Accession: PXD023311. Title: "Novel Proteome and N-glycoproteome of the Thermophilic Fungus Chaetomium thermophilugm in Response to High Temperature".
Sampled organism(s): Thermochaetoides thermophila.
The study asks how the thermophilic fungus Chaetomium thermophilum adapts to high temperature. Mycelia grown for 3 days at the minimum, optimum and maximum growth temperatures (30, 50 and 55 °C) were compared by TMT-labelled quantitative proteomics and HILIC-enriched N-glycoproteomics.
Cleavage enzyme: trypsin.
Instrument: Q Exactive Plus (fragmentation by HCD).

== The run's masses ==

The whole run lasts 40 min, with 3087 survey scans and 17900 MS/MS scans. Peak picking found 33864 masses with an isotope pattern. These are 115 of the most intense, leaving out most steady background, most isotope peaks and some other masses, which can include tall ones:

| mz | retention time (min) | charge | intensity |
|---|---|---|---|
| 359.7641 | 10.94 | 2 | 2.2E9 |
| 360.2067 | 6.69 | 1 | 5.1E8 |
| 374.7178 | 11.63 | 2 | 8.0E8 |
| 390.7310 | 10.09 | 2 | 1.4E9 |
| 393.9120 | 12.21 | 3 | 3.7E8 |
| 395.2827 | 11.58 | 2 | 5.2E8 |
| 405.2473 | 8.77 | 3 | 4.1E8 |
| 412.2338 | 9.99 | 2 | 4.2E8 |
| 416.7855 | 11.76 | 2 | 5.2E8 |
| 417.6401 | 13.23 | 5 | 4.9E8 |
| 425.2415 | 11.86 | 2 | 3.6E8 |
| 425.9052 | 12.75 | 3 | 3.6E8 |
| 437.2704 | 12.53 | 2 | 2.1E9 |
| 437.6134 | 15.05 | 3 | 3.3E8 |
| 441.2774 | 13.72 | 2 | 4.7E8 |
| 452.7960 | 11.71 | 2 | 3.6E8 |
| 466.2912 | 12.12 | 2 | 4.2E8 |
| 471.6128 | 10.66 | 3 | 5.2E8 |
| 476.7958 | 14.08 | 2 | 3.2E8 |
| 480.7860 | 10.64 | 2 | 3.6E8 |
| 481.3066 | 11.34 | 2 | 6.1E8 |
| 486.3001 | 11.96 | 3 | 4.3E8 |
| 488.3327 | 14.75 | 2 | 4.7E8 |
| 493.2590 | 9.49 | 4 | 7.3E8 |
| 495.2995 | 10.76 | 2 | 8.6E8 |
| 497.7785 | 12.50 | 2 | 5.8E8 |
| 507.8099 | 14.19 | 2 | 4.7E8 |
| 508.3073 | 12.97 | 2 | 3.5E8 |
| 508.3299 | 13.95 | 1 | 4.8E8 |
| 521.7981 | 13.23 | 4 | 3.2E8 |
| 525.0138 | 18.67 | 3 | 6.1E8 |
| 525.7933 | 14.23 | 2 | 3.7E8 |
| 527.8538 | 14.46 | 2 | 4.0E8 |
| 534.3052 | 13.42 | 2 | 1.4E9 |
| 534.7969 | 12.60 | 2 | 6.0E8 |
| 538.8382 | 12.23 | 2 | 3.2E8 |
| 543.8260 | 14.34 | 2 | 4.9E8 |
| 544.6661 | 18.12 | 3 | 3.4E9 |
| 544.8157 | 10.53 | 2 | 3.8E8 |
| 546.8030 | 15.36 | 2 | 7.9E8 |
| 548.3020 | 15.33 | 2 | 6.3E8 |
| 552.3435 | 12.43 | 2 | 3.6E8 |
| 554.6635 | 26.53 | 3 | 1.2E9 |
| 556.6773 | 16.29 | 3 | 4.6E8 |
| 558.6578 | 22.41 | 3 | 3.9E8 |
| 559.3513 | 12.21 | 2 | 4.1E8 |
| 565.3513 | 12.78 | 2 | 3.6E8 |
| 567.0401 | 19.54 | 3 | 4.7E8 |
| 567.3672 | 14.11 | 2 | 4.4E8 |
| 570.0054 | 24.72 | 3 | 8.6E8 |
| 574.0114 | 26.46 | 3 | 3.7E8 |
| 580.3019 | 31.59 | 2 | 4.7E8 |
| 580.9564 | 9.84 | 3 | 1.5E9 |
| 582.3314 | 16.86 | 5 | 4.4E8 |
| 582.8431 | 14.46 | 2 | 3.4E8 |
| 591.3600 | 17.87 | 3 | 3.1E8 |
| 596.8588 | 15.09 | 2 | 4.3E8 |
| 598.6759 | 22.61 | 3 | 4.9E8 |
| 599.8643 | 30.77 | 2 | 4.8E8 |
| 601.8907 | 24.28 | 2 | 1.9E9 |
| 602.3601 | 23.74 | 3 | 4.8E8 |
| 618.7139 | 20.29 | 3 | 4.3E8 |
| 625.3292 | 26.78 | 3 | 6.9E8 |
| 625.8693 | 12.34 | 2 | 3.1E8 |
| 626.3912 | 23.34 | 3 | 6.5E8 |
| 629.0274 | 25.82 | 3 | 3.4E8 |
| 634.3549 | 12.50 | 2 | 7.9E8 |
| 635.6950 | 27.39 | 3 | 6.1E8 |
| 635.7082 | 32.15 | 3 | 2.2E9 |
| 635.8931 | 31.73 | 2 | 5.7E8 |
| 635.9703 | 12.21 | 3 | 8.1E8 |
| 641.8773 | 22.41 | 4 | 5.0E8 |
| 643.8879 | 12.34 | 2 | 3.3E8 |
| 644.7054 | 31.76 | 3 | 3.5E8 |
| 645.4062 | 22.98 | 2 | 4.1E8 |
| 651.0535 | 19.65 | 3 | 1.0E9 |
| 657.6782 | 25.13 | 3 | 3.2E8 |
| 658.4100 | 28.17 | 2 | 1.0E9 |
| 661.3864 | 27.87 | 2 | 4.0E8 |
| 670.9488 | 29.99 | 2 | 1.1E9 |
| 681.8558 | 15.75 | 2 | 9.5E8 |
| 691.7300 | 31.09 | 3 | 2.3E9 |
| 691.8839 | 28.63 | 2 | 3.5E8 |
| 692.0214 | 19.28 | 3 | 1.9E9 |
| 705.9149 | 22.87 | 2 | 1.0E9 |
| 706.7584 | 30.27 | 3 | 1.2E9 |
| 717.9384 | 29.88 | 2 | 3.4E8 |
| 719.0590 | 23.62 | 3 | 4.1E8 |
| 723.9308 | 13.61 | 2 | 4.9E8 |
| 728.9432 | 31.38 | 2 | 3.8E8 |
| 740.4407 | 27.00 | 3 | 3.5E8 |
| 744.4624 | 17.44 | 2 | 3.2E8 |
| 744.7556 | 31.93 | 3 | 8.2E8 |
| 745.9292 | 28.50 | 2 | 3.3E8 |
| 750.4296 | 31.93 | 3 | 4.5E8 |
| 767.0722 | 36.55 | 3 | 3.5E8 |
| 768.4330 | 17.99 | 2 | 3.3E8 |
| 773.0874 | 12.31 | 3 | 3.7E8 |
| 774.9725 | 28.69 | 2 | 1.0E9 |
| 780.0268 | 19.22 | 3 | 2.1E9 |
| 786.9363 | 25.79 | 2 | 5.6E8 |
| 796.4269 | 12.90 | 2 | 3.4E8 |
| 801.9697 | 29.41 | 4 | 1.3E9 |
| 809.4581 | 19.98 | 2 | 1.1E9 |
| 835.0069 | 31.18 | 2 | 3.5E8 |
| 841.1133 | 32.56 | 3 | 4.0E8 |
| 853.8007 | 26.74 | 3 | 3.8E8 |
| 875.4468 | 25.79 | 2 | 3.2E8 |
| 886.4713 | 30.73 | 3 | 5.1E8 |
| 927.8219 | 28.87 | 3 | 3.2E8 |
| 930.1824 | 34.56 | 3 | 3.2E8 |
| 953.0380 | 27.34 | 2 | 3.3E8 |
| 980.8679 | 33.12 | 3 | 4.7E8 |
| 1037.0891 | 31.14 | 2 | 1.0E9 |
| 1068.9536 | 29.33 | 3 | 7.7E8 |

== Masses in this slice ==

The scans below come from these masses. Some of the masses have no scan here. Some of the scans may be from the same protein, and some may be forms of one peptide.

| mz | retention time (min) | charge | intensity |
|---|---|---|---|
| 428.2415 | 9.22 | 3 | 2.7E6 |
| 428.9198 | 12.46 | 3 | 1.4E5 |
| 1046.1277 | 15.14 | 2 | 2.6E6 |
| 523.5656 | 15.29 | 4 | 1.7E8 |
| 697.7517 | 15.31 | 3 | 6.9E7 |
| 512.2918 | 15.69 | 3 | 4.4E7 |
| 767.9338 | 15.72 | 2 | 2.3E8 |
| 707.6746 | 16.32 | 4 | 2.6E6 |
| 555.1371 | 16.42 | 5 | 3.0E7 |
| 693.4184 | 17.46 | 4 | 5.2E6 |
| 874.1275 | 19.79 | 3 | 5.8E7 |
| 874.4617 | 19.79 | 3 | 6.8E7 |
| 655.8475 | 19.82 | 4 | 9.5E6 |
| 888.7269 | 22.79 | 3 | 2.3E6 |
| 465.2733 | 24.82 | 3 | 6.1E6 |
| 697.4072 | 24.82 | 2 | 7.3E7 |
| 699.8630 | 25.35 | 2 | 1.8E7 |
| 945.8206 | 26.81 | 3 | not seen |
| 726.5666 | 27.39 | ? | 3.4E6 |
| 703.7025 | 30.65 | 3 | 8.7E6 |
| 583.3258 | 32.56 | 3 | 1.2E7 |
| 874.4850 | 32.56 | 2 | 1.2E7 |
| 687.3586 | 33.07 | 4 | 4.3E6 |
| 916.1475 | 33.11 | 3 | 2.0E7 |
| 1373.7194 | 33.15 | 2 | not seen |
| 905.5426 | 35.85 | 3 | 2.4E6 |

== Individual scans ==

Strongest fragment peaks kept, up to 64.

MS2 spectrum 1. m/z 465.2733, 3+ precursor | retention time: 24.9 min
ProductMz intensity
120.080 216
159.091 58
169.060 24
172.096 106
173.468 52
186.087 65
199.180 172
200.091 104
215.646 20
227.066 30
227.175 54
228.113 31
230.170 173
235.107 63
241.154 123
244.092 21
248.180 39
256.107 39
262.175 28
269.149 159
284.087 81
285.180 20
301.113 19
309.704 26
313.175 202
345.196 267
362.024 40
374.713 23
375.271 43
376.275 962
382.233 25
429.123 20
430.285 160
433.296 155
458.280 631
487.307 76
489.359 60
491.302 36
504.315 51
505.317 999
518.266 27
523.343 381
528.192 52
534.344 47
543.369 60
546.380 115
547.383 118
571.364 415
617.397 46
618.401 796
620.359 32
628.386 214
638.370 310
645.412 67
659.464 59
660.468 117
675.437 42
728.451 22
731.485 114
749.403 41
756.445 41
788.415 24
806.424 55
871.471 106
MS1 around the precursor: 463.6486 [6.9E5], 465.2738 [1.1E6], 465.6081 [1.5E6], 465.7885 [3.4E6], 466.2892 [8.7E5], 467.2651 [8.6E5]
Candidate: (+229.16)-DILGQDFK(+229.16) (99%)
Source protein: Putative heat shock protein (CTHT_0008010, G0RZX9, Chaetomium thermophilum)
Peak identities: 120.080 (Imm-F), 186.087 (int(GQ)), 199.180 (int(IL-CO)), 227.175 (int(IL)), 230.170 (cleaved tag), 244.092 (int(QD)), 262.175 (y2++), 301.113 (int(GQD)), 345.196 (b1+), 374.713 (y4-H2O++), 376.275 (y1+), 430.285 (a2+), 458.280 (b2+), 523.343 (y2+), 543.369 (a3+), 571.364 (b3+), 620.359 (y3-H2O+), 628.386 (b4+), 638.370 (y3+), 728.451 (a5+), 749.403 (y4-NH3+), 756.445 (b5+), 806.424 (y5-NH3+), 871.471 (b6+)

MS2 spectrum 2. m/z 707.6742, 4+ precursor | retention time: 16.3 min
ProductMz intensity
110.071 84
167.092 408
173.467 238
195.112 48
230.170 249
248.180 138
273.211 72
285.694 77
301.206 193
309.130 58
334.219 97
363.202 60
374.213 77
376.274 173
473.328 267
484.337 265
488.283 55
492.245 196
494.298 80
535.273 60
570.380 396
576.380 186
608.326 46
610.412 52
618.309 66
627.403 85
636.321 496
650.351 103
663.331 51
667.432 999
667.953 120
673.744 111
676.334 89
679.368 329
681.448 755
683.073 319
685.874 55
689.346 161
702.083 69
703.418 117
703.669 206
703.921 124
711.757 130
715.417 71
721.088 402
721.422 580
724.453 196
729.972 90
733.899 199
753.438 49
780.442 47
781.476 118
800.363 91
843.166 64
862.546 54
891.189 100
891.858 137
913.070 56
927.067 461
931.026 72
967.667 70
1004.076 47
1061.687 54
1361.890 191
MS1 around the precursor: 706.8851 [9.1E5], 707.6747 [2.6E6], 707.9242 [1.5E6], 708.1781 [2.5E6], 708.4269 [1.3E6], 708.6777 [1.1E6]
Candidate: (+229.16)-APVIK(+229.16)PSPLPPPAEH(+57.02)NPPPK(+229.16) (90%)
Source protein: ATP citrate synthase (CTHT_0015970, G0S248, Chaetomium thermophilum)
Peak identities: 110.071 (Imm-H), 195.112 (int(PP)), 230.170 (cleaved tag), 273.211 (a1+), 285.694 (y3++), 301.206 (b1+), 309.130 (int(H(+57.02)N)), 334.219 (y4++), 363.202 (int(PPPA)), 376.274 (y1+), 473.328 (y2+), 484.337 (b5++), 488.283 (y6++), 492.245 (int(PPPAE)), 570.380 (y3+), 576.380 (b7++), 610.412 (b4+), 667.432 (y4+), 681.448 (b9++), 683.073 (b15+++), 703.418 (p-NH3++++), 703.669 (p-NH3++++ iso1), 703.921 (p-NH3++++ iso2), 721.088 (b16+++), 721.422 (b16+++ iso1), 729.972 (b10++), 733.899 (y11++), 753.438 (b17+++), 781.476 (y5+), 843.166 (y19+++), 862.546 (b13++), 927.067 (b14++), 967.667 (b5+), 1361.890 (b9+)

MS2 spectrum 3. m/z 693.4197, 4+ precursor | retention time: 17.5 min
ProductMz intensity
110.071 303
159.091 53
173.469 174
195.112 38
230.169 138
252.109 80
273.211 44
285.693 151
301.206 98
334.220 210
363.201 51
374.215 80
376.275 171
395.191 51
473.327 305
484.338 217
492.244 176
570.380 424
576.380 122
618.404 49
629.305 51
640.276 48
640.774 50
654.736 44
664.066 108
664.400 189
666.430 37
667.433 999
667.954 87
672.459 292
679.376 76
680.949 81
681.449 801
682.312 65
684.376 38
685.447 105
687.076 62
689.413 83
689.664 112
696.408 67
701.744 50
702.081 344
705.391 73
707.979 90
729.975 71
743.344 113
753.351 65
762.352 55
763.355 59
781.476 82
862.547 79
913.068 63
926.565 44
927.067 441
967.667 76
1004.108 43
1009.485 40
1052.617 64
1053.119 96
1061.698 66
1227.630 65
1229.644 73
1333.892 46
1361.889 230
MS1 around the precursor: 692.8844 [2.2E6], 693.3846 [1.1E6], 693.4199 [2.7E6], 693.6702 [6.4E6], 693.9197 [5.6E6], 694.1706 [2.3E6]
Relative to scan 2, this peptide measures about 57.02 Da lighter. The peaks in common include that scan's b14++, y1+, y2+, y3+, y3++, y4+, y4++ and y5+. Shifted by that mass, divided by the ion's charge: scan 2's b15+++ to 664.066, b16+++ to 702.081, y11++ to 705.391.
Candidate: (+229.16)-APVIK(+229.16)PSPLPPPAEHNPPPK(+229.16) (99%)
Source protein: ATP citrate synthase (CTHT_0015970, G0S248, Chaetomium thermophilum)
Peak identities: 110.071 (Imm-H), 195.112 (int(PP)), 230.169 (cleaved tag), 252.109 (int(HN)), 273.211 (a1+), 285.693 (y3++), 301.206 (b1+), 334.220 (y4++), 363.201 (int(PPPA)), 376.275 (y1+), 395.191 (int(PPAE)), 473.327 (y2+), 484.338 (b5++), 492.244 (int(PPPAE)), 570.380 (y3+), 576.380 (b7++), 629.305 (int(PPPAEH)), 664.066 (b15+++), 664.400 (b15+++ iso1), 667.433 (y4+), 681.449 (b9++), 702.081 (b16+++), 705.391 (y11++), 729.975 (b10++), 781.476 (y5+), 862.547 (b13++), 927.067 (b14++), 967.667 (b5+), 1052.617 (b16++), 1053.119 (b16++ iso1), 1333.892 (a9+), 1361.889 (b9+)

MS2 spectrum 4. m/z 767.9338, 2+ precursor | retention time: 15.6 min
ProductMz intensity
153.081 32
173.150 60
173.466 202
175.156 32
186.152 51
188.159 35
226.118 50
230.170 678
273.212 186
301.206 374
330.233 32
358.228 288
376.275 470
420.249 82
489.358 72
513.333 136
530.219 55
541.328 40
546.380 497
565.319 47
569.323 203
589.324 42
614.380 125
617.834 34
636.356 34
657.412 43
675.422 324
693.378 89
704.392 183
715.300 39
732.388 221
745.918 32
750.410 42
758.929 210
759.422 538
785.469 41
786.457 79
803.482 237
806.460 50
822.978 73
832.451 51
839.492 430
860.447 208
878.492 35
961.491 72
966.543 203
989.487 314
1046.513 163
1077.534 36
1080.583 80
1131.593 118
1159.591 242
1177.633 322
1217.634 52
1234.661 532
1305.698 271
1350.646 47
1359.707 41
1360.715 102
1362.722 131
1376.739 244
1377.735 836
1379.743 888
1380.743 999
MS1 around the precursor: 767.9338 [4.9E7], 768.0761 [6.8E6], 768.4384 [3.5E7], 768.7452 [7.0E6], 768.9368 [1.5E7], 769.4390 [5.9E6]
Candidate: (+229.16)-AGPNYQEGLK(+229.16) (99%)
Source protein: ATP citrate synthase (CTHT_0015970, G0S248, Chaetomium thermophilum)
Peak identities: 230.170 (cleaved tag), 273.212 (a1+), 301.206 (b1+), 330.233 (a2+), 358.228 (b2+), 376.275 (y1+), 489.358 (y2+), 541.328 (a4+), 546.380 (y3+), 569.323 (b4+), 589.324 (y8++), 617.834 (y9++), 657.412 (y4-H2O+), 675.422 (y4+), 704.392 (a5+), 732.388 (b5+), 758.929 (p-H2O++), 759.422 (p-NH3++), 785.469 (y5-H2O+), 786.457 (y5-NH3+), 803.482 (y5+), 832.451 (a6+), 860.447 (b6+), 961.491 (a7+), 966.543 (y6+), 989.487 (b7+), 1046.513 (b8+), 1080.583 (y7+), 1131.593 (a9+), 1159.591 (b9+), 1177.633 (y8+), 1217.634 (y9-NH3+), 1234.661 (y9+)

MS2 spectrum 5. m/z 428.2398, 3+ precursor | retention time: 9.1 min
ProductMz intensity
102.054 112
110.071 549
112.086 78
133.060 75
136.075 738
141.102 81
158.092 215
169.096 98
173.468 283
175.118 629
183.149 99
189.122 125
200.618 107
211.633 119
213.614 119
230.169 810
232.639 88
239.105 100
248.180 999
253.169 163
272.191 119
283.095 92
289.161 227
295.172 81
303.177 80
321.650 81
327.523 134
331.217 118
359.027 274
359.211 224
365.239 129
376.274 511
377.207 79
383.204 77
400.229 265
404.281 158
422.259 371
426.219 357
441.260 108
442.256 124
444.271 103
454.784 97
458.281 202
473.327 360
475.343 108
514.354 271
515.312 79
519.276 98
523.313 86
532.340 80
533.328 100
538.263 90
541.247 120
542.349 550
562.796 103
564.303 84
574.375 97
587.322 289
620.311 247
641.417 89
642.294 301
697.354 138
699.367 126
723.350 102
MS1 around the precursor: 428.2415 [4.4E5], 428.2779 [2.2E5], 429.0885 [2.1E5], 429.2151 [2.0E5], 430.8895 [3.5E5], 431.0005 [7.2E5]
Candidate: (+229.16)-AAGIVTDHGGR (90%)
Source protein: pyruvate, water dikinase (CTHT_0010420, G0S0L3, Chaetomium thermophilum)
Peak identities: 110.071 (Imm-H), 112.086 (Imm-R-NH3), 158.092 (y1-NH3+), 175.118 (y1+), 213.614 (y4++), 230.169 (cleaved tag), 289.161 (y3+), 321.650 (y6++), 426.219 (y4+), 514.354 (a4+), 541.247 (y5+), 542.349 (b4+), 641.417 (b5+), 642.294 (y6+), 723.350 (y7-H2O+)

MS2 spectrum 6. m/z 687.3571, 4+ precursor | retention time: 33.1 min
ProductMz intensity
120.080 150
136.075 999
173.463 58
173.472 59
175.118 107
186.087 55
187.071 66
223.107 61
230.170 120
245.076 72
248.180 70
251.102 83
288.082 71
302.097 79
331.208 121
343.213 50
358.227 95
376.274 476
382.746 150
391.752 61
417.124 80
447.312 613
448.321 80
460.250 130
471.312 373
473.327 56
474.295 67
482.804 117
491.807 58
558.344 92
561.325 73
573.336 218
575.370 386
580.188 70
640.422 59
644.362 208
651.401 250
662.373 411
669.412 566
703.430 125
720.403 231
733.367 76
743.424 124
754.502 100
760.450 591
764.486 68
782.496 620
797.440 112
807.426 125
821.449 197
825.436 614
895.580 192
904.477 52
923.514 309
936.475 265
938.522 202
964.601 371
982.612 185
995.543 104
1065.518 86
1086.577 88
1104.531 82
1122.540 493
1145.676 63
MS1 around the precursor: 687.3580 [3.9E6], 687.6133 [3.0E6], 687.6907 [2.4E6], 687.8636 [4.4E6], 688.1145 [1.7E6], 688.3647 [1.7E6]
Candidate: (+229.16)-QIPTILSYVDGDEYYGQQAK(+229.16) (90%)
Source protein: Putative heat shock protein (CTHT_0008010, G0RZX9, Chaetomium thermophilum)
Peak identities: 136.075 (Imm-Y), 186.087 (int(GQ)), 223.107 (int(SY-CO)), 230.170 (cleaved tag), 245.076 (int(DE)), 251.102 (int(SY)), 288.082 (int(DGD)), 302.097 (int(GDE)), 358.227 (b1+), 376.274 (y1+), 417.124 (int(DGDE)), 447.312 (y2+), 471.312 (b2+), 558.344 (y3-NH3+), 575.370 (y3+), 651.401 (b4-H2O+), 669.412 (b4+), 703.430 (y4+), 743.424 (y5-NH3+), 754.502 (a5+), 760.450 (y5+), 764.486 (b5-H2O+), 782.496 (b5+), 895.580 (b6+), 923.514 (y6+), 964.601 (b7-H2O+), 982.612 (b7+), 1086.577 (y7+), 1145.676 (b8+)

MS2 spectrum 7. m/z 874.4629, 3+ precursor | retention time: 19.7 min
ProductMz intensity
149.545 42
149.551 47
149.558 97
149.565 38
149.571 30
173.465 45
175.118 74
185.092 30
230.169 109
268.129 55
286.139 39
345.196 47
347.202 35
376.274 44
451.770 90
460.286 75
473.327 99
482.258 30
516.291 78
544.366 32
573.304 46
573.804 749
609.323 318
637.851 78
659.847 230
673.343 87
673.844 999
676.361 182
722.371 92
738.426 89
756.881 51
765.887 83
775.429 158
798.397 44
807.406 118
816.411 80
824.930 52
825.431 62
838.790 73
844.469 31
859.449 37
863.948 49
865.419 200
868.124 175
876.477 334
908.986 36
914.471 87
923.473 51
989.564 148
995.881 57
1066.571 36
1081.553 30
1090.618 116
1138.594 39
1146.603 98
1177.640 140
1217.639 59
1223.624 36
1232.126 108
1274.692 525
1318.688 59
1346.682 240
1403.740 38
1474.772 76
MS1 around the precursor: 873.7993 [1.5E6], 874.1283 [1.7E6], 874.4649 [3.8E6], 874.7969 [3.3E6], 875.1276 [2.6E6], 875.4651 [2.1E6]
Candidate: (+229.16)-DK(+229.16)AEEDAEPSTLTVSEIATR selected as M+1 (99%)
Source protein: Putative heat shock protein (CTHT_0008010, G0RZX9, Chaetomium thermophilum)
Peak identities: 175.118 (y1+), 185.092 (int(PS)), 230.169 (cleaved tag), 268.129 (int(PST-H2O)), 286.139 (int(PST)), 345.196 (b1+), 347.202 (y3+), 451.770 (b4++), 460.286 (y4+), 516.291 (b5++), 573.804 (b6++), 609.323 (b7++), 637.851 (y12++), 673.844 (b8++), 676.361 (y6+), 722.371 (b9++), 756.881 (b10-H2O++), 765.887 (b10++), 775.429 (y7+), 807.406 (b11-H2O++), 816.411 (b11++), 859.449 (y8-NH3+), 863.948 (b12-H2O++), 868.124 (p-H2O+++), 876.477 (y8+), 914.471 (b13-H2O++), 923.473 (b13++), 989.564 (y9+), 1090.618 (y10+), 1138.594 (y19++), 1146.603 (b6+), 1177.640 (y11+), 1217.639 (b7+), 1223.624 (b19++), 1274.692 (y12+), 1318.688 (a8+), 1346.682 (b8+), 1403.740 (y13+), 1474.772 (y14+)

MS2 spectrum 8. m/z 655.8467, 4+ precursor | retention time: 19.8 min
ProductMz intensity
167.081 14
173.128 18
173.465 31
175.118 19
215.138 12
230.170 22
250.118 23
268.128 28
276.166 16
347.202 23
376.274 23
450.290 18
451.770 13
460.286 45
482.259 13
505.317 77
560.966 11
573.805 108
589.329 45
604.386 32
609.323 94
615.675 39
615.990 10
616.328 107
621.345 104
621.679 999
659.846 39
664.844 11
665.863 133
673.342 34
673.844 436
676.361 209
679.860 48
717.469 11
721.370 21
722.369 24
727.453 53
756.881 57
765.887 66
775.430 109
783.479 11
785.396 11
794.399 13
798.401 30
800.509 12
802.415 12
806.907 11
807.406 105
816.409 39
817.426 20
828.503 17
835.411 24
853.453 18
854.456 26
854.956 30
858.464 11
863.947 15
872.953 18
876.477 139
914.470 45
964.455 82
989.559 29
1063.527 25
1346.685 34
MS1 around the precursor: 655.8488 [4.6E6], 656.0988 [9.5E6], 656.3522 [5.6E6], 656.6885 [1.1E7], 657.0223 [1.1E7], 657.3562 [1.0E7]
Candidate: (+229.16)-DK(+229.16)AEEDAEPSTLTVSEIATR (99%)
Source protein: Putative heat shock protein (CTHT_0008010, G0RZX9, Chaetomium thermophilum)
Peak identities: 175.118 (y1+), 215.138 (int(TL)), 230.170 (cleaved tag), 276.166 (y2+), 347.202 (y3+), 451.770 (b4++), 460.286 (y4+), 573.805 (b6++), 589.329 (y5+), 609.323 (b7++), 664.844 (b8-H2O++), 673.844 (b8++), 676.361 (y6+), 722.369 (b9++), 756.881 (b10-H2O++), 765.887 (b10++), 775.430 (y7+), 807.406 (b11-H2O++), 816.409 (b11++), 858.464 (y8-H2O+), 863.947 (b12-H2O++), 872.953 (b12++), 876.477 (y8+), 914.470 (b13-H2O++), 989.559 (y9+), 1346.685 (b8+)

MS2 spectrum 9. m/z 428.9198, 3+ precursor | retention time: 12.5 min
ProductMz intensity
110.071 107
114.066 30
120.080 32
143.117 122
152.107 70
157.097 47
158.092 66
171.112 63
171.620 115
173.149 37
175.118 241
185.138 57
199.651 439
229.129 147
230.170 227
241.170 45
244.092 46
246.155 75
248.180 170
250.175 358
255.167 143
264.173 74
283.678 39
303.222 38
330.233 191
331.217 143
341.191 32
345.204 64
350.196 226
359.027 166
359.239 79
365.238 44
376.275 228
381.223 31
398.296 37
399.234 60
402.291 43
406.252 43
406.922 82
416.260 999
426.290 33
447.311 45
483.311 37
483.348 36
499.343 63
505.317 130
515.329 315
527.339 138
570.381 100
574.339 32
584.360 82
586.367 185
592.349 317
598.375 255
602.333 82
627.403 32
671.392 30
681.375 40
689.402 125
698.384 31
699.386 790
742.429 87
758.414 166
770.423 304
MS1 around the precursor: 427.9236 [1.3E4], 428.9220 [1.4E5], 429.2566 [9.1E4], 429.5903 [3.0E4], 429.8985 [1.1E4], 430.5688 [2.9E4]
Candidate: (+229.16)-LPSD(+57.02)GIGLAR (75%)
Source protein: pyruvate, water dikinase (CTHT_0010420, G0S0L3, Chaetomium thermophilum), if the peptide is right
Peak identities: 158.092 (y1-NH3+), 175.118 (y1+), 229.129 (y2-NH3+), 230.170 (cleaved tag), 246.155 (y2+), 359.239 (y3+), 399.234 (y4-NH3+), 416.260 (y4+), 499.343 (a3+), 527.339 (b3+), 586.367 (y6+), 671.392 (a4+), 681.375 (b4-H2O+), 699.386 (b4+), 758.414 (y7+)

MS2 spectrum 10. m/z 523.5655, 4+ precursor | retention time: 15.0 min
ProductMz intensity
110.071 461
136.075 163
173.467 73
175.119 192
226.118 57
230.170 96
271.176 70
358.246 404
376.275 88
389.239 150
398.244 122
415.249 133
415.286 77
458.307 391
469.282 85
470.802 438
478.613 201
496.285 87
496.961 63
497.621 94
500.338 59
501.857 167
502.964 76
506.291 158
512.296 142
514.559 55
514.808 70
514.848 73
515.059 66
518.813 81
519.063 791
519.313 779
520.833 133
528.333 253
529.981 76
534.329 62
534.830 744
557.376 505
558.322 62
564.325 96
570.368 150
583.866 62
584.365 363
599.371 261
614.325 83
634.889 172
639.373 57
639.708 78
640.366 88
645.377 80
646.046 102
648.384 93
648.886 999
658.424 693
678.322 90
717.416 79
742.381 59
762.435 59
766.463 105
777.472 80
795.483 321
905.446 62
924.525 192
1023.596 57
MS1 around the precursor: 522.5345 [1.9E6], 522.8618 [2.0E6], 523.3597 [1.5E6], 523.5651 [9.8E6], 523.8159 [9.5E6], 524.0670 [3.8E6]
Candidate: (+229.16)-AGK(+229.16)PQQVEHTVGILR (99%)
Source protein: ATP citrate synthase (CTHT_0015970, G0S248, Chaetomium thermophilum)
Peak identities: 110.071 (Imm-H), 175.119 (y1+), 226.118 (int(PQ)), 230.170 (cleaved tag), 271.176 (y2-NH3+), 358.246 (b3++), 389.239 (y7-H2O++), 398.244 (y7++), 415.286 (int(GK(+229.16))), 458.307 (y4+), 470.802 (b5++), 478.613 (b9+++), 512.296 (y9++), 519.063 (p-H2O++++), 519.313 (p-NH3++++), 534.830 (b6++), 557.376 (y5+), 564.325 (b12+++), 584.365 (b7++), 648.886 (b8++), 658.424 (y6+), 717.416 (b9++), 777.472 (y7-H2O+), 795.483 (y7+), 924.525 (y8+), 1023.596 (y9+)

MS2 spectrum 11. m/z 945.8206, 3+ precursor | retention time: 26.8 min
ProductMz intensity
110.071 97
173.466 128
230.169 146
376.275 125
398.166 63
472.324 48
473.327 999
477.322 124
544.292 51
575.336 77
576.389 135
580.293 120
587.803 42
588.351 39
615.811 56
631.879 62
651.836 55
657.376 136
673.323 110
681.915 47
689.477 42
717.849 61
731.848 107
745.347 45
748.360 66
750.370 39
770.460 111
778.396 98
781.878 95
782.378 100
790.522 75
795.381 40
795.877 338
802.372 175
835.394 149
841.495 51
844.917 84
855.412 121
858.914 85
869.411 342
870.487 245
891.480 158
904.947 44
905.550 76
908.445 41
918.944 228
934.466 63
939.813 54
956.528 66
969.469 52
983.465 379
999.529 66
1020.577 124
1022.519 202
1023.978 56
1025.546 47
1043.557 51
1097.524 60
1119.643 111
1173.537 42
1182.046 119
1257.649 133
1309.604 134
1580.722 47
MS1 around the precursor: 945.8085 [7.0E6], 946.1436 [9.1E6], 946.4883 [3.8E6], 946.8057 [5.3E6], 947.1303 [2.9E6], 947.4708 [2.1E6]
Candidate: (+229.16)-STLSC(+57.02)IMHADGSGGIVDDTIVTK(+229.16) (99%)
Source protein: Aminomethyltransferase (CTHT_0009890, G0S0G0, Chaetomium thermophilum)
Peak identities: 110.071 (Imm-H), 230.169 (cleaved tag), 376.275 (y1+), 477.322 (y2+), 576.389 (y3+), 580.293 (b8++), 615.811 (b9++), 673.323 (b10++), 689.477 (y4+), 745.347 (b12++), 778.396 (b5+), 790.522 (y5+), 802.372 (b14++), 858.914 (b15++), 891.480 (b6+), 905.550 (y6+), 908.445 (b16++), 939.813 (p-H2O+++), 1020.577 (y7+), 1022.519 (b7+), 1119.643 (y8+)

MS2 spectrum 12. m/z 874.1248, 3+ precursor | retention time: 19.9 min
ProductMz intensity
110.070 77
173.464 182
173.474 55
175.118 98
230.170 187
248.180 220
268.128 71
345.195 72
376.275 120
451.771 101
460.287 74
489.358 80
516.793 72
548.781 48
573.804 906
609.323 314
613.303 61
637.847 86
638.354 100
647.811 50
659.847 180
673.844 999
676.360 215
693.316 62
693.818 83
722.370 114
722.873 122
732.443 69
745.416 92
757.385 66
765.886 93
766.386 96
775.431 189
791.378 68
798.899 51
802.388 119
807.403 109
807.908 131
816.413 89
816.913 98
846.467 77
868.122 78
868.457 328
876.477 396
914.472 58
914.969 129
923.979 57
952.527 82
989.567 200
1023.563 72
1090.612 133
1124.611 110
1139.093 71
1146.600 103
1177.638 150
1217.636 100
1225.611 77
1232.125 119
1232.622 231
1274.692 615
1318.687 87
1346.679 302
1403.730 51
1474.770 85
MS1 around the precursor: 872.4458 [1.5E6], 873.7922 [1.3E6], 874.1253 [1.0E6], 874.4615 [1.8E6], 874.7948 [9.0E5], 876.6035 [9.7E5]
Same neutral mass as scan 8, in a different charge state and at about the same time. Shared peaks include that scan's b10++, b11++, y1+, y4+, y6+, y7+, y8+ and y9+.
Candidate: (+229.16)-DK(+229.16)AEEDAEPSTLTVSEIATR (99%)
Source protein: Putative heat shock protein (CTHT_0008010, G0RZX9, Chaetomium thermophilum)
Peak identities: 175.118 (y1+), 230.170 (cleaved tag), 345.195 (b1+), 451.771 (b4++), 460.287 (y4+), 573.804 (b6++), 609.323 (b7++), 637.847 (y12++), 638.354 (y12++ iso1), 673.844 (b8++), 676.360 (y6+), 722.370 (b9++), 722.873 (b9++ iso1), 765.886 (b10++), 766.386 (b10++ iso1), 775.431 (y7+), 807.403 (b11-H2O++), 807.908 (b11-H2O++ iso1), 816.413 (b11++), 816.913 (b11++ iso1), 868.122 (p-H2O+++), 868.457 (p-NH3+++), 876.477 (y8+), 914.472 (b13-H2O++), 914.969 (b13-NH3++), 989.567 (y9+), 1090.612 (y10+), 1146.600 (b6+), 1177.638 (y11+), 1217.636 (b7+), 1274.692 (y12+), 1318.687 (a8+), 1346.679 (b8+), 1403.730 (y13+), 1474.770 (y14+)

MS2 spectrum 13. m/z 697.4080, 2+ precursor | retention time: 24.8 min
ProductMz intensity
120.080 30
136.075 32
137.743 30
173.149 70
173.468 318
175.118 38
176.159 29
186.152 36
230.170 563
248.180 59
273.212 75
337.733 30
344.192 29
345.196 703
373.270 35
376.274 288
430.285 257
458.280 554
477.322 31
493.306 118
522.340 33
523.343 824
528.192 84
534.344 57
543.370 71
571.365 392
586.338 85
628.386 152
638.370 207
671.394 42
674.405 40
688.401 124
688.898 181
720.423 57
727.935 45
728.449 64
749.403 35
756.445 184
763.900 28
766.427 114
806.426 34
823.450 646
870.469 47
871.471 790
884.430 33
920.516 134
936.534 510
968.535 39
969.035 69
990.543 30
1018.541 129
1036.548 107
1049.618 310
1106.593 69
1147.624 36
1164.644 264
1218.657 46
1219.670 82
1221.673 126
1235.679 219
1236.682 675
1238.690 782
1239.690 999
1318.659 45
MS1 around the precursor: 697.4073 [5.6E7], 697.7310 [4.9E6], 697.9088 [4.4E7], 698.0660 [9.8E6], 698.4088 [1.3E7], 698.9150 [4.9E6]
The same neutral mass as scan 1, at another charge and at about the same time. Recurring here: that scan's b2+, b3+, b4+, b5+, b6+, y1+, y2+ and y3+.
Candidate: (+229.16)-DILGQDFK(+229.16) (99%)
Source protein: Putative heat shock protein (CTHT_0008010, G0RZX9, Chaetomium thermophilum)
Peak identities: 120.080 (Imm-F), 230.170 (cleaved tag), 345.196 (b1+), 376.274 (y1+), 430.285 (a2+), 458.280 (b2+), 523.343 (y2+), 543.370 (a3+), 571.365 (b3+), 628.386 (b4+), 638.370 (y3+), 688.401 (p-H2O++), 688.898 (p-NH3++), 728.449 (a5+), 749.403 (y4-NH3+), 756.445 (b5+), 766.427 (y4+), 806.426 (y5-NH3+), 823.450 (y5+), 871.471 (b6+), 936.534 (y6+), 990.543 (a7+), 1018.541 (b7+), 1049.618 (y7+)

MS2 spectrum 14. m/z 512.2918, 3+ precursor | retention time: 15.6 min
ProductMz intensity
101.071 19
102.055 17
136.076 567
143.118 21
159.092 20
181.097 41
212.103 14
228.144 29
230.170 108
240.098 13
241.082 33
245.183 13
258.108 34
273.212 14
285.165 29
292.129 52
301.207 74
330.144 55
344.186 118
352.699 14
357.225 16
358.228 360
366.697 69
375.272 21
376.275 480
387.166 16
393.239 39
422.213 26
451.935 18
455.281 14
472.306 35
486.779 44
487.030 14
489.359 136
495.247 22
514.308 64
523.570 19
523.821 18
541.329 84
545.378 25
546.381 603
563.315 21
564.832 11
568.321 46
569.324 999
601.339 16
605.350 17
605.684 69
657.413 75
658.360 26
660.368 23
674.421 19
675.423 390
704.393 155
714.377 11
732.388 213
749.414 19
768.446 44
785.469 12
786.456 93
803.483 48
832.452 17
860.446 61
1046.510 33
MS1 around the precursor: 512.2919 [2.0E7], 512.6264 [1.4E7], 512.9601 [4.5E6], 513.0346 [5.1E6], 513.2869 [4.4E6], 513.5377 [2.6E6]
Same neutral mass as scan 4, in a different charge state and at about the same time. Shared peaks include that scan's b5+, b6+, b8+, y1+, y2+, y3+, y4+ and y5+.
Candidate: (+229.16)-AGPNYQEGLK(+229.16) (99%)
Source protein: ATP citrate synthase (CTHT_0015970, G0S248, Chaetomium thermophilum)
Peak identities: 101.071 (Imm-Q), 102.055 (Imm-E), 136.076 (Imm-Y), 212.103 (int(PN)), 230.170 (cleaved tag), 240.098 (int(QE-H2O)), 245.183 (y2++), 258.108 (int(QE)), 273.212 (a1+), 292.129 (int(YQ)), 301.207 (b1+), 358.228 (b2+), 376.275 (y1+), 393.239 (y5-H2O++), 455.281 (b3+), 489.359 (y2+), 541.329 (a4+), 546.381 (y3+), 569.324 (b4+), 657.413 (y4-H2O+), 675.423 (y4+), 704.393 (a5+), 714.377 (b5-H2O+), 732.388 (b5+), 785.469 (y5-H2O+), 786.456 (y5-NH3+), 803.483 (y5+), 832.452 (a6+), 860.446 (b6+), 1046.510 (b8+)

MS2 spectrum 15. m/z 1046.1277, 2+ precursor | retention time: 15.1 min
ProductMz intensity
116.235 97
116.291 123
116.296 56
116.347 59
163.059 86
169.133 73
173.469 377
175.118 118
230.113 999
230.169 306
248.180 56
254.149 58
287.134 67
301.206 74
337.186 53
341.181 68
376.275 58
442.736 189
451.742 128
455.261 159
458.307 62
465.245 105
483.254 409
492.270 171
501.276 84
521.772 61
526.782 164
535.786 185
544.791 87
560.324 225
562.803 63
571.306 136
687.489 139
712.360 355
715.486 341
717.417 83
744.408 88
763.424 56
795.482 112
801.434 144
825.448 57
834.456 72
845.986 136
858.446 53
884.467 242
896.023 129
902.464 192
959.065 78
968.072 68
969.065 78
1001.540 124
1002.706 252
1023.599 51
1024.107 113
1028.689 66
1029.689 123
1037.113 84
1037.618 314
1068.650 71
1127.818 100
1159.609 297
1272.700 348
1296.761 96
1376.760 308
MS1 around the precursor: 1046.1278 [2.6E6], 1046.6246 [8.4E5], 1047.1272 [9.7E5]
The same neutral mass as scan 10, at another charge and at about the same time. Recurring here: scan 10's b9++, y1+, y4+, y7+ and y9+.
Candidate: (+229.16)-AGK(+229.16)PQQVEHTVGILR (99%)
Source protein: ATP citrate synthase (CTHT_0015970, G0S248, Chaetomium thermophilum)
Peak identities: 175.118 (y1+), 230.169 (cleaved tag), 301.206 (b1+), 458.307 (y4+), 687.489 (a3+), 715.486 (b3+), 717.417 (b9++), 795.482 (y7+), 845.986 (b12++), 896.023 (y14++), 959.065 (b14++), 1023.599 (y9+), 1037.113 (p-H2O++), 1037.618 (p-NH3++), 1068.650 (b6+), 1296.761 (b8+), 1376.760 (y12+)

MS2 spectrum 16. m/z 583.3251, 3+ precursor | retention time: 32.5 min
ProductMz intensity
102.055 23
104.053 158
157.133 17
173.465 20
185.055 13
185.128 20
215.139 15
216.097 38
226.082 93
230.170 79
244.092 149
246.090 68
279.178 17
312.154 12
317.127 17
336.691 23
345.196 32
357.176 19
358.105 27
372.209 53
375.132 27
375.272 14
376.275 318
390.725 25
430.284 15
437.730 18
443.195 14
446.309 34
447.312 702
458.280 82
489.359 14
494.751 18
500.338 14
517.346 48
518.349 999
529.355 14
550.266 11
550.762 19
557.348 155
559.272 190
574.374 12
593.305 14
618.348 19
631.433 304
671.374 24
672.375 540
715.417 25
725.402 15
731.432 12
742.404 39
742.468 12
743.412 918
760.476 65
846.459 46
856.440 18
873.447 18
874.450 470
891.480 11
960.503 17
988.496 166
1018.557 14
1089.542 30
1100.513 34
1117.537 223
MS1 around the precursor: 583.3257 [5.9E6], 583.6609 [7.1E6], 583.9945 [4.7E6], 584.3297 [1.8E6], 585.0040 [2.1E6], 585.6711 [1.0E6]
Candidate: (+229.16)-DLVDAMNELAAK(+229.16) (99%)
Source protein: FAD-dependent oxidoreductase 2 FAD-binding domain-containing protein (CTHT_0020680, G0S3E1, Chaetomium thermophilum)
Peak identities: 102.055 (Imm-E), 104.053 (Imm-M), 157.133 (int(LA-CO)), 185.128 (int(LA)), 216.097 (int(NE-CO)), 226.082 (int(NE-H2O)), 230.170 (cleaved tag), 244.092 (int(NE)), 246.090 (int(MN)), 317.127 (int(AMN)), 345.196 (b1+), 357.176 (int(NEL)), 375.132 (int(MNE)), 376.275 (y1+), 430.284 (a2+), 447.312 (y2+), 458.280 (b2+), 500.338 (y3-H2O+), 518.349 (y3+), 529.355 (a3+), 557.348 (b3+), 631.433 (y4+), 672.375 (b4+), 715.417 (a5+), 725.402 (b5-H2O+), 742.468 (y5-H2O+), 743.412 (b5+), 760.476 (y5+), 846.459 (a6+), 856.440 (b6-H2O+), 874.450 (b6+), 960.503 (a7+), 988.496 (b7+), 1089.542 (a8+), 1100.513 (b8-NH3+), 1117.537 (b8+)

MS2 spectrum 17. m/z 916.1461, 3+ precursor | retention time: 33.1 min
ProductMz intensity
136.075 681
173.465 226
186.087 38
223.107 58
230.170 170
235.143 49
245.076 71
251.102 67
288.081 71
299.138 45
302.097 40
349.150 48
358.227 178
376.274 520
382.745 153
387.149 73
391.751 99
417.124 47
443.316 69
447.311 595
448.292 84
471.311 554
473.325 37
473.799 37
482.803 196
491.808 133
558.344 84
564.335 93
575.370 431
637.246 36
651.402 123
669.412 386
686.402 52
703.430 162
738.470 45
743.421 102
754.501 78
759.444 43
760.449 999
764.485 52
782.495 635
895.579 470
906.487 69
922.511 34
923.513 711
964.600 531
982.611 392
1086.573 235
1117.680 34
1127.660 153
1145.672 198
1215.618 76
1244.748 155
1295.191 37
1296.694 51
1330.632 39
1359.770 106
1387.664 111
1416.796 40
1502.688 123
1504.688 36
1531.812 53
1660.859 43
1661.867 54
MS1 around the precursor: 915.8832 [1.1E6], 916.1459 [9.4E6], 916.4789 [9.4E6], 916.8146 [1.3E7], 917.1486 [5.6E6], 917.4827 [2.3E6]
The same neutral mass as scan 6, in a different charge state and at about the same time. Recurring here: scan 6's b8+, y1+, y2+, y3+, y4+, y5+, y6+ and y7+.
Candidate: (+229.16)-QIPTILSYVDGDEYYGQQAK(+229.16) (99%)
Source protein: Putative heat shock protein (CTHT_0008010, G0RZX9, Chaetomium thermophilum)
Peak identities: 136.075 (Imm-Y), 186.087 (int(GQ)), 223.107 (int(SY-CO)), 230.170 (cleaved tag), 245.076 (int(DE)), 251.102 (int(SY)), 288.081 (int(DGD)), 302.097 (int(GDE)), 349.150 (int(YGQ)), 358.227 (b1+), 376.274 (y1+), 387.149 (int(VDGD)), 417.124 (int(DGDE)), 443.316 (a2+), 447.311 (y2+), 471.311 (b2+), 558.344 (y3-NH3+), 575.370 (y3+), 651.402 (b4-H2O+), 669.412 (b4+), 686.402 (y4-NH3+), 703.430 (y4+), 743.421 (y5-NH3+), 754.501 (a5+), 760.449 (y5+), 764.485 (b5-H2O+), 782.495 (b5+), 895.579 (b6+), 906.487 (y6-NH3+), 923.513 (y6+), 964.600 (b7-H2O+), 982.611 (b7+), 1086.573 (y7+), 1117.680 (a8+), 1127.660 (b8-H2O+), 1145.672 (b8+), 1215.618 (y8+), 1244.748 (b9+), 1330.632 (y9+), 1359.770 (b10+), 1387.664 (y10+), 1416.796 (b11+), 1502.688 (y11+), 1531.812 (b12+), 1660.859 (b13+), 1661.867 (b13+ iso1)

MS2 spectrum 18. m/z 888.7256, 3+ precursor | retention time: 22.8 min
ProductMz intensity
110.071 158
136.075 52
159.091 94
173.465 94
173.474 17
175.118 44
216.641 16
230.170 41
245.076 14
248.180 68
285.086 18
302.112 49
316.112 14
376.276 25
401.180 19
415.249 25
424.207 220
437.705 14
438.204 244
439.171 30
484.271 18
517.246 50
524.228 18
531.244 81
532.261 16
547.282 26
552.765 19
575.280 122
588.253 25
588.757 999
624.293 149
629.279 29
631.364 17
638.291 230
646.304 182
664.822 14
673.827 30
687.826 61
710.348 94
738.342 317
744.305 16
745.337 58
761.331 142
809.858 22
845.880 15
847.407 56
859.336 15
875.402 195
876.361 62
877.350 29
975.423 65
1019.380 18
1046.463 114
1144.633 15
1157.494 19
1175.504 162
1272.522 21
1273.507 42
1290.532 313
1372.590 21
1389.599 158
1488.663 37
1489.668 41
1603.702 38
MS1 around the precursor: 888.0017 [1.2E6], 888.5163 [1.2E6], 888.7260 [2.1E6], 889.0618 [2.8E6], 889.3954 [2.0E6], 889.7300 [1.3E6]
Candidate: (+229.16)-GQC(+57.02)YHWDVVN(+0.98)EAVDDNGNWR (99%)
Source protein: Beta-xylanase (CTHT_0050050, G0SBF1, Chaetomium thermophilum)
Peak identities: 110.071 (Imm-H), 136.075 (Imm-Y), 159.091 (Imm-W), 175.118 (y1+), 230.170 (cleaved tag), 245.076 (int(N(+0.98)E)), 302.112 (int(WD)), 316.112 (int(N(+0.98)EA)), 401.180 (int(WDV)), 415.249 (b2+), 438.204 (b5++), 439.171 (int(HWD)), 531.244 (b6++), 532.261 (y4+), 547.282 (a3+), 575.280 (b3+), 588.253 (y10++), 588.757 (b7++), 629.279 (y5-NH3+), 638.291 (b8++), 646.304 (y5+), 687.826 (b9++), 710.348 (a4+), 738.342 (b4+), 744.305 (y6-NH3+), 745.337 (b10++), 761.331 (y6+), 809.858 (b11++), 847.407 (a5+), 859.336 (y7-NH3+), 875.402 (b5+), 876.361 (y7+), 975.423 (y8+), 1046.463 (y9+), 1157.494 (y10-H2O+), 1175.504 (y10+), 1272.522 (y11-H2O+), 1273.507 (y11-NH3+), 1290.532 (y11+), 1389.599 (y12+), 1488.663 (y13+), 1489.668 (b10+), 1603.702 (y14+)

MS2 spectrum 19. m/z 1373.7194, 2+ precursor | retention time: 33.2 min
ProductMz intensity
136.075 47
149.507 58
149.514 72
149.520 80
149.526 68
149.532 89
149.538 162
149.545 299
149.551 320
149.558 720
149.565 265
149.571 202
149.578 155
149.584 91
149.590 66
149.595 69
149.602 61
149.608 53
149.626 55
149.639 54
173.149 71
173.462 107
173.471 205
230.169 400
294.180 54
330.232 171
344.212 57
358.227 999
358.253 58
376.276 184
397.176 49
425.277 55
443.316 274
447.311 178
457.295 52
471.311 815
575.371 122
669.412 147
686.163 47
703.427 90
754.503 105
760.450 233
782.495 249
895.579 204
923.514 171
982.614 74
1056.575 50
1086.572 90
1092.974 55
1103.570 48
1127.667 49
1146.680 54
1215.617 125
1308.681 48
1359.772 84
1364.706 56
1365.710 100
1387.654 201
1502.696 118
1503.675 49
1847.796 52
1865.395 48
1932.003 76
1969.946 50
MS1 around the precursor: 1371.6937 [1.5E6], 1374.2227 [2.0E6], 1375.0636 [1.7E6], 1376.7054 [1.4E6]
Same neutral mass as scan 17, in a different charge state and at about the same time. The peaks in common include that scan's y3+, y4+, y5+, y6+, y7+, y8+, y10+ and y11+.
Candidate: (+229.16)-QIPTILSYVDGDEYYGQQAK(+229.16) (99%)
Source protein: Putative heat shock protein (CTHT_0008010, G0RZX9, Chaetomium thermophilum)
Peak identities: 136.075 (Imm-Y), 230.169 (cleaved tag), 330.232 (a1+), 358.227 (b1+), 376.276 (y1+), 425.277 (int(IPTI)), 443.316 (a2+), 447.311 (y2+), 471.311 (b2+), 575.371 (y3+), 669.412 (b4+), 703.427 (y4+), 754.503 (a5+), 760.450 (y5+), 782.495 (b5+), 895.579 (b6+), 923.514 (y6+), 982.614 (b7+), 1086.572 (y7+), 1127.667 (b8-H2O+), 1215.617 (y8+), 1359.772 (b10+), 1364.706 (p-H2O++), 1387.654 (y10+), 1502.696 (y11+), 1969.946 (b15-NH3+)

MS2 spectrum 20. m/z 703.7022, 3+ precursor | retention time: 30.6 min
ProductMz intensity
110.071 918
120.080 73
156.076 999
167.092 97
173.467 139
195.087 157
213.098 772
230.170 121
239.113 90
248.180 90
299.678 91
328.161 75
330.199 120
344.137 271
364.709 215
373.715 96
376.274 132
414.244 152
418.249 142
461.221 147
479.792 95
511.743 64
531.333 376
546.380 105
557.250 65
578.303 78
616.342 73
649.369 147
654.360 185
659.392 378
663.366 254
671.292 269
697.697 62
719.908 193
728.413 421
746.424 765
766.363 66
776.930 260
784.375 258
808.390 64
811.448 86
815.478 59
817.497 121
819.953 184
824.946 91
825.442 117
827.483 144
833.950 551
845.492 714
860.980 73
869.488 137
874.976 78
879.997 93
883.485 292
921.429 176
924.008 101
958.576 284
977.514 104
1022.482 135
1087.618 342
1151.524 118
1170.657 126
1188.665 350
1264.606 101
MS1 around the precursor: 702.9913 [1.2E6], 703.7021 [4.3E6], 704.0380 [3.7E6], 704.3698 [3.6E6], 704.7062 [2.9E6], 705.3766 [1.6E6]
Candidate: (+229.16)-STLQSVIETHINNVMGH (99%)
Source protein: Beta-xylanase (CTHT_0050050, G0SBF1, Chaetomium thermophilum)
Peak identities: 110.071 (Imm-H), 156.076 (y1+), 195.087 (y2-H2O+), 213.098 (y2+), 230.170 (cleaved tag), 239.113 (int(TH)), 328.161 (int(NNV)), 344.137 (y3+), 418.249 (b2+), 461.221 (y8++), 511.743 (y9++), 531.333 (b3+), 557.250 (y5+), 654.360 (b10-H2O++), 659.392 (b4+), 663.366 (b10++), 671.292 (y6+), 697.697 (p-H2O+++), 719.908 (b11++), 728.413 (b5-H2O+), 746.424 (b5+), 776.930 (b12++), 784.375 (y7+), 817.497 (a6+), 824.946 (b13-H2O++), 825.442 (b13-NH3++), 827.483 (b6-H2O+), 833.950 (b13++), 845.492 (b6+), 874.976 (b14-NH3++), 883.485 (b14++), 921.429 (y8+), 958.576 (b7+), 977.514 (b16++), 1022.482 (y9+), 1087.618 (b8+), 1151.524 (y10+), 1170.657 (b9-H2O+), 1188.665 (b9+), 1264.606 (y11+)

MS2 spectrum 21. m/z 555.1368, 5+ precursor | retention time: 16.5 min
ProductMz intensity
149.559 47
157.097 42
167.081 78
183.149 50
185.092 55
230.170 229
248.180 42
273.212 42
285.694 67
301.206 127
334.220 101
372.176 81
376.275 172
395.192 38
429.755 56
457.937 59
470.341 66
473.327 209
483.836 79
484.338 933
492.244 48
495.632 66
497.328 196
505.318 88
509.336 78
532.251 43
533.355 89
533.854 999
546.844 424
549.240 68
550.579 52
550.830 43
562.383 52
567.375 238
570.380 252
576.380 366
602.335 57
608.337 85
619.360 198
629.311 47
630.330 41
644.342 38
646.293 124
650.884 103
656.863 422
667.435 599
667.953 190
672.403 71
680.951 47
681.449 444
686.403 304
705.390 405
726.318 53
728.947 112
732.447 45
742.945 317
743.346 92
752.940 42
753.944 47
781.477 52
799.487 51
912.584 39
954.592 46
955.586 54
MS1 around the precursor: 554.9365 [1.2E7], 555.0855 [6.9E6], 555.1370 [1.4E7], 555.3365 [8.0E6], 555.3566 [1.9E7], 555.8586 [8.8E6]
Candidate: (+229.16)-APVIK(+229.16)PSPLPPPAEHNPPPK(+229.16) selected as M+1 (99%)
Source protein: ATP citrate synthase (CTHT_0015970, G0S248, Chaetomium thermophilum)
Peak identities: 157.097 (int(PS-CO)), 167.081 (int(PS-H2O)), 185.092 (int(PS)), 230.170 (cleaved tag), 273.212 (a1+), 285.694 (y3++), 301.206 (b1+), 334.220 (y4++), 376.275 (y1+), 395.192 (int(PPAE)), 473.327 (y2+), 484.338 (b5++), 492.244 (int(PPPAE)), 497.328 (b3+), 532.251 (int(PPAEH)), 549.240 (int(PAEHN)), 567.375 (b7-H2O++), 570.380 (y3+), 576.380 (b7++), 608.337 (y9++), 646.293 (int(PPAEHN)), 656.863 (y10++), 667.435 (y4+), 681.449 (b9++), 705.390 (y11++), 781.477 (y5+)

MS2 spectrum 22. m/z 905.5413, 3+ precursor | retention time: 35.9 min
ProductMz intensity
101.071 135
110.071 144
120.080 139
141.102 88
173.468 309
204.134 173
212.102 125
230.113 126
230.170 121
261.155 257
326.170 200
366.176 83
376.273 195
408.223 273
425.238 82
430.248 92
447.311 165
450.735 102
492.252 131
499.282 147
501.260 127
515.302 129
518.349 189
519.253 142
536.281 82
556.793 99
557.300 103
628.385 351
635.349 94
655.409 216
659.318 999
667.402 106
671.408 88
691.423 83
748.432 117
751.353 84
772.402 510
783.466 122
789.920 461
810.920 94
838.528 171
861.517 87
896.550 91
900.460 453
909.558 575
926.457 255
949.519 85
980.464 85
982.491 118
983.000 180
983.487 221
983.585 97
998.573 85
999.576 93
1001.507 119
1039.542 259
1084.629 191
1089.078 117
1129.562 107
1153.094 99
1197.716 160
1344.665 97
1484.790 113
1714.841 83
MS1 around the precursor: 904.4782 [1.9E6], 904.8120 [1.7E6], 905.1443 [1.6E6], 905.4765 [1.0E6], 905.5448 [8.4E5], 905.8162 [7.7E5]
Candidate: (+229.16)-DAVLPIAPLDVAILTSIQHAAK(+229.16) (99%)
Source protein: Putative actin-related protein (CTHT_0023770, G0S519, Chaetomium thermophilum)
Peak identities: 101.071 (Imm-Q), 110.071 (Imm-H), 230.170 (cleaved tag), 326.170 (int(PLD)), 376.273 (y1+), 425.238 (int(PLDV)), 447.311 (y2+), 515.302 (b3+), 518.349 (y3+), 628.385 (b4+), 655.409 (y4+), 691.423 (y11++), 783.466 (y5+), 838.528 (b6+), 896.550 (y6+), 909.558 (b7+), 983.585 (y7+), 1084.629 (y8+), 1197.716 (y9+)

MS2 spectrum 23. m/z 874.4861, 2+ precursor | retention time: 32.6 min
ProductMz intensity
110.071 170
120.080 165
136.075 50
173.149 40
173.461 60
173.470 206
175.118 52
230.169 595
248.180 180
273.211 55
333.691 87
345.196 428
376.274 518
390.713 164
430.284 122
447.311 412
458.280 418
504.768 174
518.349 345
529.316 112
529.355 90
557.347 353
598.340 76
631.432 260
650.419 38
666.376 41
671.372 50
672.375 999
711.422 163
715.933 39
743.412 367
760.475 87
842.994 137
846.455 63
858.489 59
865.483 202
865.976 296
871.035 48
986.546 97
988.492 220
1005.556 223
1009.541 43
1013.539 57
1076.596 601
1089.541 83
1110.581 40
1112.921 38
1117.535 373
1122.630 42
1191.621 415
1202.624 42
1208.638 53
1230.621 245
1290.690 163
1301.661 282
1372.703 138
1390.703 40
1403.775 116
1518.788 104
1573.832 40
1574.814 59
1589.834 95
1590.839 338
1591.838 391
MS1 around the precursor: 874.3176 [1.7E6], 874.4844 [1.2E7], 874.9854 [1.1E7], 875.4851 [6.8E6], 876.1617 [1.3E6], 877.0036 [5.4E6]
The same neutral mass as scan 16, in a different charge state and at about the same time. The peaks in common include that scan's b5+, b7+, b8+, y1+, y2+, y3+, y4+ and y5+.
Candidate: (+229.16)-DLVDAMNELAAK(+229.16) (99%)
Source protein: FAD-dependent oxidoreductase 2 FAD-binding domain-containing protein (CTHT_0020680, G0S3E1, Chaetomium thermophilum)
Peak identities: 230.169 (cleaved tag), 345.196 (b1+), 376.274 (y1+), 430.284 (a2+), 447.311 (y2+), 458.280 (b2+), 518.349 (y3+), 529.355 (a3+), 557.347 (b3+), 631.432 (y4+), 672.375 (b4+), 743.412 (b5+), 760.475 (y5+), 865.483 (p-H2O++), 865.976 (p-NH3++), 988.492 (b7+), 1005.556 (y7+), 1076.596 (y8+), 1089.541 (a8+), 1117.535 (b8+), 1191.621 (y9+), 1202.624 (a9+), 1230.621 (b9+), 1290.690 (y10+), 1301.661 (b10+), 1372.703 (b11+), 1403.775 (y11+)

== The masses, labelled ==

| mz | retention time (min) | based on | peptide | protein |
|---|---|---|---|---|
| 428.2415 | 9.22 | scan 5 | (+229.16)-AAGIVTDHGGR | pyruvate, water dikinase (G0S0L3) |
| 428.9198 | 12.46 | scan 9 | (+229.16)-LPSD(+57.02)GIGLAR (uncertain) | pyruvate, water dikinase (G0S0L3), if the peptide is right |
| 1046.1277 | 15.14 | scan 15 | (+229.16)-AGK(+229.16)PQQVEHTVGILR | ATP citrate synthase (G0S248) |
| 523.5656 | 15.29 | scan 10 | (+229.16)-AGK(+229.16)PQQVEHTVGILR | ATP citrate synthase (G0S248) |
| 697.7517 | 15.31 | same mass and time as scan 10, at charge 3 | (+229.16)-AGK(+229.16)PQQVEHTVGILR | ATP citrate synthase (G0S248) |
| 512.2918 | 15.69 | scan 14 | (+229.16)-AGPNYQEGLK(+229.16) | ATP citrate synthase (G0S248) |
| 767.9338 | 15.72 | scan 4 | (+229.16)-AGPNYQEGLK(+229.16) | ATP citrate synthase (G0S248) |
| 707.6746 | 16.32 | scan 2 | (+229.16)-APVIK(+229.16)PSPLPPPAEH(+57.02)NPPPK(+229.16) | ATP citrate synthase (G0S248) |
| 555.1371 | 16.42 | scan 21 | (+229.16)-APVIK(+229.16)PSPLPPPAEHNPPPK(+229.16) selected as M+1 | ATP citrate synthase (G0S248) |
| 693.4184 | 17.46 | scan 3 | (+229.16)-APVIK(+229.16)PSPLPPPAEHNPPPK(+229.16) | ATP citrate synthase (G0S248) |
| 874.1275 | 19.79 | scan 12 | (+229.16)-DK(+229.16)AEEDAEPSTLTVSEIATR | Putative heat shock protein (G0RZX9) |
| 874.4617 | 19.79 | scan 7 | (+229.16)-DK(+229.16)AEEDAEPSTLTVSEIATR selected as M+1 | Putative heat shock protein (G0RZX9) |
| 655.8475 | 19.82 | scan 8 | (+229.16)-DK(+229.16)AEEDAEPSTLTVSEIATR | Putative heat shock protein (G0RZX9) |
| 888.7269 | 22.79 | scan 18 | (+229.16)-GQC(+57.02)YHWDVVN(+0.98)EAVDDNGNWR | Beta-xylanase (G0SBF1) |
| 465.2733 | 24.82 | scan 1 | (+229.16)-DILGQDFK(+229.16) | Putative heat shock protein (G0RZX9) |
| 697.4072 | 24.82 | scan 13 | (+229.16)-DILGQDFK(+229.16) | Putative heat shock protein (G0RZX9) |
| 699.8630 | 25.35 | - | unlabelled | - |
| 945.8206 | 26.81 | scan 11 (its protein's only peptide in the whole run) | (+229.16)-STLSC(+57.02)IMHADGSGGIVDDTIVTK(+229.16) | Aminomethyltransferase (G0S0G0) (rests on one peptide) |
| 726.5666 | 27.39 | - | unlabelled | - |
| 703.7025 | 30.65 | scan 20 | (+229.16)-STLQSVIETHINNVMGH | Beta-xylanase (G0SBF1) |
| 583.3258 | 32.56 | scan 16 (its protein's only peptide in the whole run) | (+229.16)-DLVDAMNELAAK(+229.16) | FAD-dependent oxidoreductase 2 FAD-binding domain-containing protein (G0S3E1) (rests on one peptide) |
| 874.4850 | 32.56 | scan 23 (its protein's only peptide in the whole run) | (+229.16)-DLVDAMNELAAK(+229.16) | FAD-dependent oxidoreductase 2 FAD-binding domain-containing protein (G0S3E1) (rests on one peptide) |
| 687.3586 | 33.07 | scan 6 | (+229.16)-QIPTILSYVDGDEYYGQQAK(+229.16) | Putative heat shock protein (G0RZX9) |
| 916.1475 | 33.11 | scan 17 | (+229.16)-QIPTILSYVDGDEYYGQQAK(+229.16) | Putative heat shock protein (G0RZX9) |
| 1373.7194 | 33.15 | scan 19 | (+229.16)-QIPTILSYVDGDEYYGQQAK(+229.16) | Putative heat shock protein (G0RZX9) |
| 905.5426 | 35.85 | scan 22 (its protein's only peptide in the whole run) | (+229.16)-DAVLPIAPLDVAILTSIQHAAK(+229.16) | Putative actin-related protein (G0S519) (rests on one peptide) |

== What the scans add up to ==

- Scans 1, 6, 7, 8, 12, 13, 17 and 19: 3 peptides of Putative heat shock protein (CTHT_0008010, G0RZX9, Chaetomium thermophilum). These scans cover residues 46-65, 81-88 and 114-133 of its 578 residues.
- Scans 2, 3, 4, 10, 14, 15 and 21: 3 peptides of ATP citrate synthase (CTHT_0015970, G0S248, Chaetomium thermophilum). These scans cover residues 22-41, 108-122 and 435-444 of its 489 residues.
- Scans 18 and 20: 2 peptides of Beta-xylanase (CTHT_0050050, G0SBF1, Chaetomium thermophilum). These scans cover residues 121-137 and 140-159 of its 628 residues.